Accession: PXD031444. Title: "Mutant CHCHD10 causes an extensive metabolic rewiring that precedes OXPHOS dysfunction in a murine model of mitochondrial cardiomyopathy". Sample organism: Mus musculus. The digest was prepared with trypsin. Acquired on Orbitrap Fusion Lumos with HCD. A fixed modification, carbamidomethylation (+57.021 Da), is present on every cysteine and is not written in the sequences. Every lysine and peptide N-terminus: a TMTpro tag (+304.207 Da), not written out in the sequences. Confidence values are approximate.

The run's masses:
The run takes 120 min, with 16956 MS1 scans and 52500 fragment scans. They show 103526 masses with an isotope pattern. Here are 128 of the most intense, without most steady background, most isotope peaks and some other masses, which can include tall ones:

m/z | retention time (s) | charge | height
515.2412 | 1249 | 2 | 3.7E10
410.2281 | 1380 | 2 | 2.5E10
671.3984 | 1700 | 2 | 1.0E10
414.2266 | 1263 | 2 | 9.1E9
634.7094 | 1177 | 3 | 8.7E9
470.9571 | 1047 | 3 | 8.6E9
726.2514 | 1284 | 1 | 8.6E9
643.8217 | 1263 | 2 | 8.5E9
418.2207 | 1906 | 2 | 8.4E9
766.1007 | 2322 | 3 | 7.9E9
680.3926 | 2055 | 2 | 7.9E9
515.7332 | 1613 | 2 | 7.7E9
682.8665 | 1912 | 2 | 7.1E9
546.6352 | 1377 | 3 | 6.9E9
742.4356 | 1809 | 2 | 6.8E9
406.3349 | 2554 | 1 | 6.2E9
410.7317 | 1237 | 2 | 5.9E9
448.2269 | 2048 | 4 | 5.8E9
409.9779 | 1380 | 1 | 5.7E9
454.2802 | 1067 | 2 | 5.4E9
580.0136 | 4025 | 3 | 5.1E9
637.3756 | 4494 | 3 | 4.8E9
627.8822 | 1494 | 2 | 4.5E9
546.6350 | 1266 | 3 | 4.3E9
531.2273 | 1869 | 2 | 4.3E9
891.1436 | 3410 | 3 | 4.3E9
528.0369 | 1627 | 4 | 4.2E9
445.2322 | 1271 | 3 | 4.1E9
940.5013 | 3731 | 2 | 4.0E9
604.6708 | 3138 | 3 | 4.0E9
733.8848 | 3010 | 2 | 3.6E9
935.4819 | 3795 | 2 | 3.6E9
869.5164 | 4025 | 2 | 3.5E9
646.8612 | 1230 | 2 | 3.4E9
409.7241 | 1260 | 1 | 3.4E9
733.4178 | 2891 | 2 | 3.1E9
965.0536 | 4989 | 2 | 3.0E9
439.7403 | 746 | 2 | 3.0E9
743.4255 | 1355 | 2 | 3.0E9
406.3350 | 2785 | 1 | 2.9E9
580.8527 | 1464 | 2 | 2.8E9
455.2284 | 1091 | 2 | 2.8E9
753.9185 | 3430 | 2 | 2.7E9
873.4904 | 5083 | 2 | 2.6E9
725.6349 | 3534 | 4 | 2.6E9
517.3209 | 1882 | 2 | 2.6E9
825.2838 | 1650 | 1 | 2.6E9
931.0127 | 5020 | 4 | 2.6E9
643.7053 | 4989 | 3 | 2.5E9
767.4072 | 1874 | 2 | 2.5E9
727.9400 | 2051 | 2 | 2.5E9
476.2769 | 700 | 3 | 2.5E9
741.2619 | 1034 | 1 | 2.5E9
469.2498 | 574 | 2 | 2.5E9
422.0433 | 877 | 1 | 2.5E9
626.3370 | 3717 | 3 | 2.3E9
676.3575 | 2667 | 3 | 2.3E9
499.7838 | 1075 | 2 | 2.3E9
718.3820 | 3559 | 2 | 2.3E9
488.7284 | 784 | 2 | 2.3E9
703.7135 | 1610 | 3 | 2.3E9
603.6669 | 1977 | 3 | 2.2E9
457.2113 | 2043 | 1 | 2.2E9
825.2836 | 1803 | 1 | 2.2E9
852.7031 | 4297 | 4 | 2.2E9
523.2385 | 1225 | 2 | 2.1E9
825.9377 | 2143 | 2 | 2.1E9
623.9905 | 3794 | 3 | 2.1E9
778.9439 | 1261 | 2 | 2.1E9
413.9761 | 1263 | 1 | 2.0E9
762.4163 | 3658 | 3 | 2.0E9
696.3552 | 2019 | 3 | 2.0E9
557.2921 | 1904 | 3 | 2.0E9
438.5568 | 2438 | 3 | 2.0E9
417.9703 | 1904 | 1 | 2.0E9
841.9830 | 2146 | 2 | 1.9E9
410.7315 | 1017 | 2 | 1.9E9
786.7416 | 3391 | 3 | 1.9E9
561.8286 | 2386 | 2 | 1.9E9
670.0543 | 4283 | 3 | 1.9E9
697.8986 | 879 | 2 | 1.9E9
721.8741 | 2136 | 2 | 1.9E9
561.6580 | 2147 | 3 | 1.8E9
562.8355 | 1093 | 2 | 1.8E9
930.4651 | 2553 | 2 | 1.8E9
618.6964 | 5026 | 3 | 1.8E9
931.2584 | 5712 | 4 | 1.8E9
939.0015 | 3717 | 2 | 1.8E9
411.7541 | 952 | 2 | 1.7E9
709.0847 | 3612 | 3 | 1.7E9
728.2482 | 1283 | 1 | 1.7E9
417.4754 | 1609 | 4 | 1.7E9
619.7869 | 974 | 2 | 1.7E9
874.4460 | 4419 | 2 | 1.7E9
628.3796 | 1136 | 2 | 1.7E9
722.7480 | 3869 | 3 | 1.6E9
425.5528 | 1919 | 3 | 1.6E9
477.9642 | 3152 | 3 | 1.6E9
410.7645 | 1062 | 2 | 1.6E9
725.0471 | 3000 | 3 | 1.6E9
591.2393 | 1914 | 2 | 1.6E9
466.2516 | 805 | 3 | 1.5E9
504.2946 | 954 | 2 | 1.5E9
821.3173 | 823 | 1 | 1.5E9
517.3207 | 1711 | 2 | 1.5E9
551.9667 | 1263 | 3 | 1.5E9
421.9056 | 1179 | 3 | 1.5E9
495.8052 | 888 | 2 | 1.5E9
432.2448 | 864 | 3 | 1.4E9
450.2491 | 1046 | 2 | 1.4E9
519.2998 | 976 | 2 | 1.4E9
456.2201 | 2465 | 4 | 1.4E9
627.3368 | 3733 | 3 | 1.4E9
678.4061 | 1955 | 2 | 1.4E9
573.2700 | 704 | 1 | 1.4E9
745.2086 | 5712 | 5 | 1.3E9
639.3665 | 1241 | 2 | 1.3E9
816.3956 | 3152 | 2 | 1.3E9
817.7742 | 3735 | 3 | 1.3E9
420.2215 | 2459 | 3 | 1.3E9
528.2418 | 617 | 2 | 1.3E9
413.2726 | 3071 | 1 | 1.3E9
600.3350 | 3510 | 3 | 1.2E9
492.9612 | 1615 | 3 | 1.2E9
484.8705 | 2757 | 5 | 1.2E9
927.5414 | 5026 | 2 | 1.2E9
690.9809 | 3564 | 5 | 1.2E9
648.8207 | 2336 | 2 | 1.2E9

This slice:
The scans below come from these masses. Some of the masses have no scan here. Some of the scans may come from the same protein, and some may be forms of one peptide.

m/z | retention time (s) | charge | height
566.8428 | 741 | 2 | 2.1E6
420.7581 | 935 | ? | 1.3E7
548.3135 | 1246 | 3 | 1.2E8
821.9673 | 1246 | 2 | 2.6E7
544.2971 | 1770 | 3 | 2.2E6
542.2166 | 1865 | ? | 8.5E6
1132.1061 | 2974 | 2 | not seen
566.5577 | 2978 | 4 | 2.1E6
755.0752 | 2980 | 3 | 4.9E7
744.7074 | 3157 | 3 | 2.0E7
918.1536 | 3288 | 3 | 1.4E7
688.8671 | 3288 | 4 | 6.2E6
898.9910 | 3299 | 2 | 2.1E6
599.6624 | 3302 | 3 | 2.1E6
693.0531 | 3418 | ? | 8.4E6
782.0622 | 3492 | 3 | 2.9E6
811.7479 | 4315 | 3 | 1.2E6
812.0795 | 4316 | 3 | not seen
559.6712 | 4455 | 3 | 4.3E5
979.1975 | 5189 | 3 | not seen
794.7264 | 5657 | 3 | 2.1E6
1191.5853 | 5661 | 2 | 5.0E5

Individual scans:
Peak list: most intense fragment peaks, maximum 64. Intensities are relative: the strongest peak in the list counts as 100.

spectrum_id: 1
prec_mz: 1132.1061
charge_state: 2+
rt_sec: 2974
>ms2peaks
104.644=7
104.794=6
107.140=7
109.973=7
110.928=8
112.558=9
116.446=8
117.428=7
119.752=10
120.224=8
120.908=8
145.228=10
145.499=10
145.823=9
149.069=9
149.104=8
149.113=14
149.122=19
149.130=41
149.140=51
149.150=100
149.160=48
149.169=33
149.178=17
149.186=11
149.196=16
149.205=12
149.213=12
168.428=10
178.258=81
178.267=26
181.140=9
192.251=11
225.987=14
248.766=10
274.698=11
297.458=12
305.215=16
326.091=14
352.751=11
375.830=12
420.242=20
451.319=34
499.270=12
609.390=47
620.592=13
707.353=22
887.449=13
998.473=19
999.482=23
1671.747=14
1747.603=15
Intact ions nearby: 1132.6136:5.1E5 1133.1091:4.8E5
Peak annotations:
609.390  y3
451.319  y1
999.482  b6+i
707.353  b4
420.242  b1
998.473  b6
305.215  tag ion
Putative IDs: {"DTGEYQLTVSNAAGTK": 0.90}
Source protein: Titin (Ttn, A2ASS6)

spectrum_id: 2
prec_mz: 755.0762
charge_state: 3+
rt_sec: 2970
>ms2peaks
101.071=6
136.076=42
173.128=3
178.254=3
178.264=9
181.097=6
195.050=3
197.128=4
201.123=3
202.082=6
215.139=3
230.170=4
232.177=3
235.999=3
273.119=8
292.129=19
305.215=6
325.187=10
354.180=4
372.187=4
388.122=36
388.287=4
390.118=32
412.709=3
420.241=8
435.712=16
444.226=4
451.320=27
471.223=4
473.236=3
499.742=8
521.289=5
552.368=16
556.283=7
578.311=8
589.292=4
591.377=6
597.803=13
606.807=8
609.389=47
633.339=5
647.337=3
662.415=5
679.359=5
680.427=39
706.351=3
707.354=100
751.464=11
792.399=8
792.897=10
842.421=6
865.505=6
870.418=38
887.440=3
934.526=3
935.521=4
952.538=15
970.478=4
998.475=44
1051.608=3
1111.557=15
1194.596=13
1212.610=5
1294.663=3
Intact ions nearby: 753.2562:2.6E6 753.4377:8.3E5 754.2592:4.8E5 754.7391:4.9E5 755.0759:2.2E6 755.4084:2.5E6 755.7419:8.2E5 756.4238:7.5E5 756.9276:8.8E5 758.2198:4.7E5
The same neutral mass as scan 1, in a different charge state and at about the same time. Recurring here: scan 1's b1, b4, b6, y1 and y3.
Peak annotations:
707.354  b4
609.389  y3
998.475  b6
136.076  Imm-Y
680.427  y4
870.418  b5
451.320  y1
292.129  internal-YQ
552.368  y2
952.538  y7
1111.557  b7
1194.596  b8-H2O
751.464  y5
578.311  b3
273.119  internal-SNA
420.241  b1
591.377  y3-H2O
305.215  tag ion
202.082  internal-SN
101.071  Imm-Q
865.505  y6
842.421  a5
662.415  y4-H2O
521.289  b2
1212.610  b8
679.359  a4
197.128  internal-LT-H2O
372.187  internal-VSNA
935.521  y7-NH3
970.478  a6
215.139  internal-LT
201.123  internal-TV
173.128  internal-TV-CO
934.526  y7-H2O
1051.608  y8
Putative IDs: {"DTGEYQLTVSNAAGTK": 0.99}
Source protein: Titin (Ttn, A2ASS6)

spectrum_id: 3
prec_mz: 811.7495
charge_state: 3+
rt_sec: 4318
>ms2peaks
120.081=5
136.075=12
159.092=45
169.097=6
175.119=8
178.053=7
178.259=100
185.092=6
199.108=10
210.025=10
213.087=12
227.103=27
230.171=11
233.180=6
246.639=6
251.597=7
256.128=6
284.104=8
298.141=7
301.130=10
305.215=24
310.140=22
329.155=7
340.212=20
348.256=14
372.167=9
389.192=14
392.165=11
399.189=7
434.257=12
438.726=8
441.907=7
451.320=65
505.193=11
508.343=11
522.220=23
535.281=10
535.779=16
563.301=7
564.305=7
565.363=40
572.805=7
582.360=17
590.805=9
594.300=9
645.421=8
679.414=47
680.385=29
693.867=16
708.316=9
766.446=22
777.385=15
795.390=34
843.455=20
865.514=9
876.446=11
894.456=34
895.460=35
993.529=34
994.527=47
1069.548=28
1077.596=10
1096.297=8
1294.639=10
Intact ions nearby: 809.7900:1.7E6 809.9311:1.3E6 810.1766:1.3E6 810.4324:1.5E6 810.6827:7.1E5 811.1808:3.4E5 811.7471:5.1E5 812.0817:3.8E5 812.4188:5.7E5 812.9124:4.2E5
Peak annotations:
451.320  y1
159.092  Imm-W
565.363  y3
895.460  b5+i
993.529  b6
894.456  b5
795.390  b4
680.385  y4
1069.548  y7
305.215  tag ion
843.455  y5
777.385  b4-H2O
434.257  b1
136.075  Imm-Y
876.446  b5-H2O
505.193  internal-PEYD
508.343  y2
535.281  y7^2
372.167  internal-WNA
298.141  internal-APE
563.301  b2
Putative IDs: {"EEMTVVWNAPEYDGGK": 0.99}
Source protein: Titin (Ttn, A2ASS6)

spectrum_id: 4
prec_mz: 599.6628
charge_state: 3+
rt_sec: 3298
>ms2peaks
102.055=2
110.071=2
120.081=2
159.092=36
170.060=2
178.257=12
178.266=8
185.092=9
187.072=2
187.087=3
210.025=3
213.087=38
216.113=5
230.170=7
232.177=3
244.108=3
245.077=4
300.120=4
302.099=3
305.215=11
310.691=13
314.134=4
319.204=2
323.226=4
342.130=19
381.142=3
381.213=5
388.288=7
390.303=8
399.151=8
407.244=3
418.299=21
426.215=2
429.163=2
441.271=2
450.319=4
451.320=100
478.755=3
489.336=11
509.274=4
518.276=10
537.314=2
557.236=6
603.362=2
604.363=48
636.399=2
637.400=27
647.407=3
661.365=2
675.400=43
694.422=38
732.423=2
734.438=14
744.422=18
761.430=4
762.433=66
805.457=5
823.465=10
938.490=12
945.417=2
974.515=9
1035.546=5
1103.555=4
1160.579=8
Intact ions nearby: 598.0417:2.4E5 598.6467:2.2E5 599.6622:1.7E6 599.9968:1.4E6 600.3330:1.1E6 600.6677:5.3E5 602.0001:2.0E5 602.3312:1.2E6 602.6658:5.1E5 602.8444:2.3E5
Peak annotations:
451.320  y1
762.433  b5
604.363  b3
675.400  b4
213.087  internal-PD
694.422  y3
159.092  Imm-W
637.400  y2
418.299  b1
342.130  internal-PDE
744.422  b5-H2O
734.438  a5
310.691  y2-NH3^2
938.490  y5
489.336  b2
305.215  tag ion
823.465  y4
518.276  y6^2
185.092  internal-SP
974.515  b7
399.151  internal-PDEG
1160.579  b9
390.303  a1
805.457  y4-H2O
1035.546  y6
216.113  internal-GW-CO
1103.555  b8
509.274  y6-H2O^2
300.120  internal-SPD
245.077  internal-DE
302.099  internal-DEG
647.407  a4
244.108  internal-GW
102.055  Imm-E
187.072  internal-AD
319.204  y2^2
429.163  internal-SPDE
Putative IDs: {"IADASPDEGWK": 0.99}
Source protein: Titin (Ttn, A2ASS6)

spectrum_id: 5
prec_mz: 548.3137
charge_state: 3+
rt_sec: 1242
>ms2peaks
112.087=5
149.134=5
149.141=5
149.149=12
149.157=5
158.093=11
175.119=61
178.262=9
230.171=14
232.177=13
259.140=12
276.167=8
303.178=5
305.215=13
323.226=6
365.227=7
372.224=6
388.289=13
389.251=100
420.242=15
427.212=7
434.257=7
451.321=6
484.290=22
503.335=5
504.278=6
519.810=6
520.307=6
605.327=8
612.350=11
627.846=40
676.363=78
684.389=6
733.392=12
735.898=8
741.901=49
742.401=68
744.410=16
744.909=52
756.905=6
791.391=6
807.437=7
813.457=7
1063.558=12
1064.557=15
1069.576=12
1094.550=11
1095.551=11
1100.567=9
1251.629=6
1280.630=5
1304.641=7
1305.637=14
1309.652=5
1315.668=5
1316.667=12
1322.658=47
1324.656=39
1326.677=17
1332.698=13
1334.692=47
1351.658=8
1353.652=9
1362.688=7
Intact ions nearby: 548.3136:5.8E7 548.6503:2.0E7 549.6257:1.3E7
Peak annotations:
389.251  y3
676.363  y6
175.119  y1
627.846  b6^2
484.290  b3^2
420.242  b1
305.215  tag ion
259.140  y2-NH3
158.093  y1-NH3
612.350  y8^2
276.167  y2
605.327  y5
791.391  y7
520.307  b4^2+i
504.278  y4
519.810  b4^2
372.224  y3-NH3
684.389  b7^2
112.087  Imm-R-NH3
Putative IDs: {"DKDATDLTR": 0.99}
Source protein: Titin (Ttn, A2ASS6)

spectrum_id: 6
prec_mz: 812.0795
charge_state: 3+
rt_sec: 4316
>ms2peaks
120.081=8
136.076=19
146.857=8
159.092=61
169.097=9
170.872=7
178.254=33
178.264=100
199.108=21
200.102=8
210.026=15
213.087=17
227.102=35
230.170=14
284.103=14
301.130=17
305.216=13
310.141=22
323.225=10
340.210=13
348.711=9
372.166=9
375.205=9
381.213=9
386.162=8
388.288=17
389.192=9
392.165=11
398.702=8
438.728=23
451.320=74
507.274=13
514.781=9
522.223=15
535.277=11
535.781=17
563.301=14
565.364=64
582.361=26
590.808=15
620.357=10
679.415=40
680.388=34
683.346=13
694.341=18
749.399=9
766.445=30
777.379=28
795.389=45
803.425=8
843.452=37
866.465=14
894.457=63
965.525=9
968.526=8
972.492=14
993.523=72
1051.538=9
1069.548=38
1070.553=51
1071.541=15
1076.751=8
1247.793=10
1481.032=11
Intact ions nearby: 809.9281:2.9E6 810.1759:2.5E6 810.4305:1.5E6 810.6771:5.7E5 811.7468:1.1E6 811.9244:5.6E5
Peak annotations:
451.320  y1
993.523  b6
565.364  y3
894.457  b5
159.092  Imm-W
1070.553  y7+i
795.389  b4
1069.548  y7
843.452  y5
227.102  internal-PE
680.388  y4
777.379  b4-H2O
199.108  internal-PE-CO
136.076  Imm-Y
694.341  b3
301.130  internal-WN
535.781  y7^2+i
563.301  b2
866.465  a5
972.492  y6
305.216  tag ion
535.277  y7^2
1051.538  y7-H2O
372.166  internal-WNA
169.097  internal-AP
965.525  a6
Putative IDs: {"EEMTVVWNAPEYDGGK selected as M+1": 0.70, "EEMTVVWN[Deamidated]APEYDGGK": 0.30}
Source protein: Titin (Ttn, A2ASS6)

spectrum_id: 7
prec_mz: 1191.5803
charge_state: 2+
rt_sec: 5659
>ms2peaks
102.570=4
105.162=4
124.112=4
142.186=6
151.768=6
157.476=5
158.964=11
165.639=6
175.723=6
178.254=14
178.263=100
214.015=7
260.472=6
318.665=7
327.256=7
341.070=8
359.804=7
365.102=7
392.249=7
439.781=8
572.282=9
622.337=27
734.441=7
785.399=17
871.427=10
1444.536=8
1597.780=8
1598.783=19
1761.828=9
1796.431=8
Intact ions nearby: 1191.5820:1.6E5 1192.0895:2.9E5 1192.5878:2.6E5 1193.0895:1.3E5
Peak annotations:
622.337  b3
785.399  b4
871.427  y7
572.282  y4
1597.780  y14
392.249  b1
Putative IDs: {"STEYPCAGLVEGLEYSFR": 0.90}
Source protein: Titin (Ttn, A2ASS6)

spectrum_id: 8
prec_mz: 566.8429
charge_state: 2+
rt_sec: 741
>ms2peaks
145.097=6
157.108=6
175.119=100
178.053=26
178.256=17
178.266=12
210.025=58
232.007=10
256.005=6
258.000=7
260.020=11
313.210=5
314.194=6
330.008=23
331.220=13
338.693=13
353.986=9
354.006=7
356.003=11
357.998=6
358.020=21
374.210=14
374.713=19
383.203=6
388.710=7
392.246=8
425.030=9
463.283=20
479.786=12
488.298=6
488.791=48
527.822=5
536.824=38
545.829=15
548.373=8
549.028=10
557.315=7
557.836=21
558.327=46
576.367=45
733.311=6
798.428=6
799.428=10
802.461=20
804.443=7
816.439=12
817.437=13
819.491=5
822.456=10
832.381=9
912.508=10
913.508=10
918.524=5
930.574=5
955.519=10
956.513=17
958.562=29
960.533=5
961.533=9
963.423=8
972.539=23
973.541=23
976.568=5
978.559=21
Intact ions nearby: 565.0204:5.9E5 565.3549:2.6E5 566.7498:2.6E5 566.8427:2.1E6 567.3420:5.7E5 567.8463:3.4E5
Peak annotations:
175.119  y1
558.327  precursor-NH3^2
576.367  b3
958.562  b6
557.836  precursor-H2O^2
463.283  b2
802.461  b5
331.220  y2
479.786  b6^2
548.373  a3
392.246  b1
557.315  y4
383.203  internal-PER
314.194  y2-NH3
157.108  y1-H2O
930.574  a6
313.210  y2-H2O
Putative IDs: {"SAIPERR": 0.80}
Source protein: Titin (Ttn, A2ASS6) (or a close relative), if the peptide is right

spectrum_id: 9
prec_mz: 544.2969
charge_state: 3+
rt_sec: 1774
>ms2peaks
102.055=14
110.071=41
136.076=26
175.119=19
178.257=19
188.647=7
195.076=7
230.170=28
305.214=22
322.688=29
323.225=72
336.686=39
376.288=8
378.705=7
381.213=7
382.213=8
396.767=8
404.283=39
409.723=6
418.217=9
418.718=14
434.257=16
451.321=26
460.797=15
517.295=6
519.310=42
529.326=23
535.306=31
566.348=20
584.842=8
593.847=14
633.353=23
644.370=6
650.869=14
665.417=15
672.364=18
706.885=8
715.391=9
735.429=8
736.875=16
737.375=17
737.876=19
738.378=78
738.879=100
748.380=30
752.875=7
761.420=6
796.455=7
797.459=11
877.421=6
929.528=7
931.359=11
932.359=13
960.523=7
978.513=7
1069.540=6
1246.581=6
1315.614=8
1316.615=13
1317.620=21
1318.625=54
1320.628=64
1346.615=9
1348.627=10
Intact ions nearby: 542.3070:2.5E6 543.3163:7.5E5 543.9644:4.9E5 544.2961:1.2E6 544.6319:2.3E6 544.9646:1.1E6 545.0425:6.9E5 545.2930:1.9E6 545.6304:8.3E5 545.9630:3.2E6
Peak annotations:
110.071  Imm-H
336.686  b3^2
535.306  b2
136.076  Imm-Y
451.321  y1
305.214  tag ion
566.348  y2
672.364  b3
434.257  b1
665.417  y3
102.055  Imm-E
418.217  b4^2
796.455  y4
644.370  a3
517.295  b2-H2O
Putative IDs: {"ETHYMVDK": 0.99}
Source protein: Titin (Ttn, A2ASS6)

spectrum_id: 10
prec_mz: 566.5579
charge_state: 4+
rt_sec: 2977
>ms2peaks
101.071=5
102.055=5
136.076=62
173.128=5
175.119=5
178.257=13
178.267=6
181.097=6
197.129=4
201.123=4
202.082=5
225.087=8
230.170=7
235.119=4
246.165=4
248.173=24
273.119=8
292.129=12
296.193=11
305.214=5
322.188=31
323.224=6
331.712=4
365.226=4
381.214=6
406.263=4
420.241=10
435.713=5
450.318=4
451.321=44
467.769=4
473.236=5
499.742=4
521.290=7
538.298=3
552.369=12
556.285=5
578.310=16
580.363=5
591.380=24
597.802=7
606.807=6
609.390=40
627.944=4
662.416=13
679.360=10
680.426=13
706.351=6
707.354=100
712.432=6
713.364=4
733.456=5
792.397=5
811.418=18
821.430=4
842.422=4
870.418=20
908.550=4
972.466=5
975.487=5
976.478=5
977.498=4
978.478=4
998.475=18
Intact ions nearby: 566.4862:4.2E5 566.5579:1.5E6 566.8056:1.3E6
Same neutral mass as scan 2, at another charge and at about the same time. Recurring here: that scan's b3, b4, b5, b6, y1, y2, y3 and y4.
Peak annotations:
707.354  b4
136.076  Imm-Y
451.321  y1
609.390  y3
591.380  y3-H2O
870.418  b5
998.475  b6
578.310  b3
662.416  y4-H2O
680.426  y4
292.129  internal-YQ
552.369  y2
296.193  y3-H2O^2
420.241  b1
679.360  a4
273.119  internal-SNA
521.290  b2
733.456  y5-H2O
305.214  tag ion
101.071  Imm-Q
202.082  internal-SN
173.128  internal-TV-CO
102.055  Imm-E
201.123  internal-TV
842.422  a5
467.769  y7-H2O^2
331.712  y4-H2O^2
Putative IDs: {"DTGEYQLTVSNAAGTK": 0.99}
Source protein: Titin (Ttn, A2ASS6)

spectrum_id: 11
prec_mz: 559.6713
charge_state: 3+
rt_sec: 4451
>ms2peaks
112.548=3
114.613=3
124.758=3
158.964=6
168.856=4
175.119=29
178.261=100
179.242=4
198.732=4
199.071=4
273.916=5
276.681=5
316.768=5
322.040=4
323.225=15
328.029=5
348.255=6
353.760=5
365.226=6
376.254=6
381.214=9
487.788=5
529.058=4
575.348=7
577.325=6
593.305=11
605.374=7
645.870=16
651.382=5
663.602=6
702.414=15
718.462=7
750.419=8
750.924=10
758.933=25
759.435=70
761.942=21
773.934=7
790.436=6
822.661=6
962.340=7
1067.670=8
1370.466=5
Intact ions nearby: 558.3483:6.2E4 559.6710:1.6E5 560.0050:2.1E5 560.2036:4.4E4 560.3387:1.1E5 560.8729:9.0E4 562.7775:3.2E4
Peak annotations:
175.119  y1
645.870  b9^2
702.414  b10^2
593.305  b3
1067.670  y9-NH3
605.374  y5
718.462  y6
376.254  b1
348.255  a1
651.382  y11^2
Putative IDs: {"AGCPIRLFAIVR": 0.95}
Source protein: Titin (Ttn, A2ASS6)

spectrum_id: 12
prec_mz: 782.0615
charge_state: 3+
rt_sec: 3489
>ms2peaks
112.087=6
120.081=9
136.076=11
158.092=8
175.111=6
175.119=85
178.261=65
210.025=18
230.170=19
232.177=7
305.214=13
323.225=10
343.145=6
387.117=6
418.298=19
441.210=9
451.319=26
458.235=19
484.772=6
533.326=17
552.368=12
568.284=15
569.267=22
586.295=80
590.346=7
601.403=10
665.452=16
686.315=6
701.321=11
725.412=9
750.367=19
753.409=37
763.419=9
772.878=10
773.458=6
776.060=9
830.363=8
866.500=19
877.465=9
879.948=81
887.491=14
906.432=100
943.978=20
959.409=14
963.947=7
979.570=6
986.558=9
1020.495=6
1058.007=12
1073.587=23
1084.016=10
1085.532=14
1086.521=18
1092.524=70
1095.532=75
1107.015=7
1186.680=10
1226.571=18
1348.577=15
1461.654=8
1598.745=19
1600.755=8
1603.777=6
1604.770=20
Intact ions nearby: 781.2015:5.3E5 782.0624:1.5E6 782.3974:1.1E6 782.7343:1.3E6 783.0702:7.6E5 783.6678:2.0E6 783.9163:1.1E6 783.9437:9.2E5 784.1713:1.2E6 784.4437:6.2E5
Peak annotations:
906.432  y15^2
175.119  y1
879.948  b12^2
586.295  y5
753.409  b4
569.267  y5-NH3
943.978  b13^2
458.235  y4
418.298  b1
866.500  b5
533.326  b2
568.284  y5-H2O
1348.577  y11-NH3
1085.532  b16^2
959.409  y8
305.214  tag ion
701.321  y6
136.076  Imm-Y
441.210  y4-NH3
776.060  precursor-H2O^3
725.412  a4
158.092  y1-NH3
1461.654  y12-NH3
830.363  y7
590.346  b3
963.947  y16^2
979.570  b6
112.087  Imm-R-NH3
Putative IDs: {"IDGYIISYREEDQPADR": 0.99}
Source protein: Titin (Ttn, A2ASS6)

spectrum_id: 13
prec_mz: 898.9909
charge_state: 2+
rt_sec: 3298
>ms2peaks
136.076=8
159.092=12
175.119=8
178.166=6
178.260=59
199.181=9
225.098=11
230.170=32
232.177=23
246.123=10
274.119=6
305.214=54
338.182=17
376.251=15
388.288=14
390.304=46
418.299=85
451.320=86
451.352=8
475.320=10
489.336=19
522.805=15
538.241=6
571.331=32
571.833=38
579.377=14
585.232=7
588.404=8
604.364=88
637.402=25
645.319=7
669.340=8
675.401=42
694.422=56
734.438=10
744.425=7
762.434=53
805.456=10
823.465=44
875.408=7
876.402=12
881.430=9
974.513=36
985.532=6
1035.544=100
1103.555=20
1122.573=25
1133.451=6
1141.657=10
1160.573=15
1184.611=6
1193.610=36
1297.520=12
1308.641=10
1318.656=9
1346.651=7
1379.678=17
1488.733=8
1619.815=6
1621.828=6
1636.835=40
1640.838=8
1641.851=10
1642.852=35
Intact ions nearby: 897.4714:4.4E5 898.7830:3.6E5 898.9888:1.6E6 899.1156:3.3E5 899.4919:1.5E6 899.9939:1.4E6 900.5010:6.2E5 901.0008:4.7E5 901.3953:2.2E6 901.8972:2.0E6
The same neutral mass as scan 4, at another charge and at about the same time. Shared peaks include that scan's b7, b8, b9, y1, y2, y3, y4 and y6.
Peak annotations:
1035.544  y6
604.364  b3
451.320  y1
418.299  b1
694.422  y3
305.214  tag ion
762.434  b5
390.304  a1
823.465  y4
675.401  b4
974.513  b7
1193.610  y8
637.402  y2
1122.573  y7
1103.555  b8
489.336  b2
1379.678  y10
1160.573  b9
159.092  Imm-W
734.438  a5
805.456  y4-H2O
1308.641  y9
1318.656  a10
744.425  b5-H2O
1346.651  b10
585.232  internal-PDEGW
Putative IDs: {"IADASPDEGWK": 0.99}
Source protein: Titin (Ttn, A2ASS6)

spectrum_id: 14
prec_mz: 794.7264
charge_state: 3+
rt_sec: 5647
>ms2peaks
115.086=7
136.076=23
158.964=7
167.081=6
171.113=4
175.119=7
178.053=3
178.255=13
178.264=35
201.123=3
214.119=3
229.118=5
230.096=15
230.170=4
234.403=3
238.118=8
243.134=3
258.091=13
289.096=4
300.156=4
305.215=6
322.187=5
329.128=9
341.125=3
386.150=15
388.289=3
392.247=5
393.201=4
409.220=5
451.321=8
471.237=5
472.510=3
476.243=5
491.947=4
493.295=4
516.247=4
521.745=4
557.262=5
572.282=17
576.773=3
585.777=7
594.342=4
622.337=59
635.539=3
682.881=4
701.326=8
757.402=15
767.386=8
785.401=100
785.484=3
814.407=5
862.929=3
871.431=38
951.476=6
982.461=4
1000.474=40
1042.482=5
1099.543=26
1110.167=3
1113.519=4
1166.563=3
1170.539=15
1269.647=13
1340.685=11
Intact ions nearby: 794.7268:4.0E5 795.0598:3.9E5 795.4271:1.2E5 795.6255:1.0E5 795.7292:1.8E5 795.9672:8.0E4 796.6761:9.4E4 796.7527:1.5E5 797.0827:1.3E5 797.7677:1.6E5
Same neutral mass as scan 7, at another charge and at about the same time. The peaks in common include that scan's b1, b3, b4, y4 and y7.
Peak annotations:
785.401  b4
622.337  b3
1000.474  y8
871.431  y7
1099.543  y9
136.076  Imm-Y
572.282  y4
386.150  internal-PCAG
1170.539  b8
230.096  internal-PC-CO
757.402  a4
258.091  internal-PC
1269.647  y11
1340.685  y12
329.128  internal-PCA
767.386  b4-H2O
701.326  y5
175.119  y1
305.215  tag ion
229.118  internal-VE
1042.482  b6
322.187  y2
409.220  y3
392.247  b1
814.407  y6
1113.519  b7
300.156  internal-EGL
493.295  b2
594.342  a3
289.096  internal-CAG
171.113  internal-GL
982.461  y8-H2O
201.123  internal-VE-CO
243.134  internal-LE
Putative IDs: {"STEYPCAGLVEGLEYSFR": 0.99}
Source protein: Titin (Ttn, A2ASS6)

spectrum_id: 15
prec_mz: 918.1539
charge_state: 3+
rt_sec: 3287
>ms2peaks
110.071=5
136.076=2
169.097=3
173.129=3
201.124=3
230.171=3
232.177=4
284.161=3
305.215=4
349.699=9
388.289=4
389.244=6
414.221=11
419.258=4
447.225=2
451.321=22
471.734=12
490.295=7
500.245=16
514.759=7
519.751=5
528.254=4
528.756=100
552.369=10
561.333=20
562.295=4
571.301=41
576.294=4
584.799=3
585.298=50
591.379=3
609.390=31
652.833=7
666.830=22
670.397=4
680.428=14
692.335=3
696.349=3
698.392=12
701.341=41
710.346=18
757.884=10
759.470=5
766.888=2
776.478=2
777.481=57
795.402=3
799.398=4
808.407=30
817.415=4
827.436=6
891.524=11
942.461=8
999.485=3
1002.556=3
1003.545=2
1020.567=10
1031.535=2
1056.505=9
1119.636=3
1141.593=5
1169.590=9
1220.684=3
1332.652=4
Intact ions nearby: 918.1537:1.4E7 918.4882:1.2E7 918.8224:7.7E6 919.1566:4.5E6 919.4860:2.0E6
Peak annotations:
528.756  b8^2
777.481  y5
585.298  b9^2
701.341  b11-H2O^2
609.390  y3
808.407  b13-H2O^2
451.321  y1
666.830  b10^2
561.333  b3
710.346  b11^2
500.245  b7^2
680.428  y4
698.392  b4
471.734  b6^2
891.524  y6
414.221  b5^2
552.369  y2
1020.567  y7
757.884  b12-H2O^2
1056.505  b8
1169.590  b9
349.699  b4^2
942.461  b6
490.295  b2
827.436  b5
389.244  y5^2
519.751  b8-H2O^2
110.071  Imm-H
759.470  y5-H2O
1141.593  a9
817.415  b13^2
419.258  b1
305.215  tag ion
1332.652  b10
670.397  a4
576.294  b9-H2O^2
1002.556  y7-H2O
1119.636  y8
173.129  internal-SL-CO
1220.684  y9
201.124  internal-SL
999.485  b7
169.097  internal-PA
591.379  y3-H2O
1003.545  y7-NH3
766.888  b12^2
136.076  Imm-Y
Putative IDs: {"NAAHEDGGIYSLTVENPAGTK": 0.99}
Source protein: Titin (Ttn, A2ASS6)

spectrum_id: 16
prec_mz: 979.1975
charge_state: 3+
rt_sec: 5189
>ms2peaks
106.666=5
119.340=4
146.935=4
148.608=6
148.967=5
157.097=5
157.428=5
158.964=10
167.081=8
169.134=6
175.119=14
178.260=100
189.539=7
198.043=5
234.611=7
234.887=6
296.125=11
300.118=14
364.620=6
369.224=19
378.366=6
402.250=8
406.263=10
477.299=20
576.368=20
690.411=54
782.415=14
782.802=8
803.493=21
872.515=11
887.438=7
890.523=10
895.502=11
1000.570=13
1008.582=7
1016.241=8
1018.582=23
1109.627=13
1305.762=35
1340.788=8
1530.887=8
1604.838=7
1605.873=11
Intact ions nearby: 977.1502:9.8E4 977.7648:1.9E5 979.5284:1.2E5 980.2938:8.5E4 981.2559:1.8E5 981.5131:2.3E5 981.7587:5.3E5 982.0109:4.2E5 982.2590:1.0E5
Peak annotations:
690.411  b4
1305.762  y12
1018.582  b7
803.493  b5
576.368  b3
477.299  b2
369.224  y3
782.415  y7
300.118  internal-PSD
175.119  y1
1109.627  y10
1000.570  b7-H2O
872.515  b6-H2O
895.502  y8
890.523  b6
406.263  b1
1008.582  y9
Putative IDs: {"TAVNISQPSEPSDPVTILAENVPPR": 0.99}
Source protein: Titin (Ttn, A2ASS6)

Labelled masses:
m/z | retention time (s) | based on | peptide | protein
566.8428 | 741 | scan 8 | SAIPERR (uncertain) | Ttn (or a close relative), if the peptide is right
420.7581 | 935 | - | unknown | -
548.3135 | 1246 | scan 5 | DKDATDLTR | Ttn
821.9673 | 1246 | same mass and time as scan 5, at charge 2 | DKDATDLTR | Ttn
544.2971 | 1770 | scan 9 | ETHYMVDK | Ttn
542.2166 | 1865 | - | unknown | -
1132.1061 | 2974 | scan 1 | DTGEYQLTVSNAAGTK | Ttn
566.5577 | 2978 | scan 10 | DTGEYQLTVSNAAGTK | Ttn
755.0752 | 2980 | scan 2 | DTGEYQLTVSNAAGTK | Ttn
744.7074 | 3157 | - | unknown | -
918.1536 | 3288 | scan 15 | NAAHEDGGIYSLTVENPAGTK | Ttn
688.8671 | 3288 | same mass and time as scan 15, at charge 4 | NAAHEDGGIYSLTVENPAGTK | Ttn
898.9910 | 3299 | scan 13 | IADASPDEGWK | Ttn
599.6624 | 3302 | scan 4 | IADASPDEGWK | Ttn
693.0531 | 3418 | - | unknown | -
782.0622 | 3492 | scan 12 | IDGYIISYREEDQPADR | Ttn
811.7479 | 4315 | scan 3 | EEMTVVWNAPEYDGGK | Ttn
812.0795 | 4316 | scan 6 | EEMTVVWNAPEYDGGK selected as M+1 (uncertain) | Ttn
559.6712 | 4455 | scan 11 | AGCPIRLFAIVR | Ttn
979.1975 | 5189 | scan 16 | TAVNISQPSEPSDPVTILAENVPPR | Ttn
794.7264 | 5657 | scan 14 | STEYPCAGLVEGLEYSFR | Ttn
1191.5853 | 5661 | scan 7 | STEYPCAGLVEGLEYSFR | Ttn

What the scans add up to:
- Scans 1, 2, 3, 4, 5, 6, 7, 9, 10, 11, 12, 13, 14, 15 and 16: 10 peptides of Titin (Ttn, A2ASS6). These scans cover residues 19067-19087, 19366-19381, 19946-19953, 20027-20035, 20199-20214, 20328-20338, 20409-20420, 20619-20635, 20937-20954 and 21059-21083 of its 35213 residues. Scan 8 may belong here too.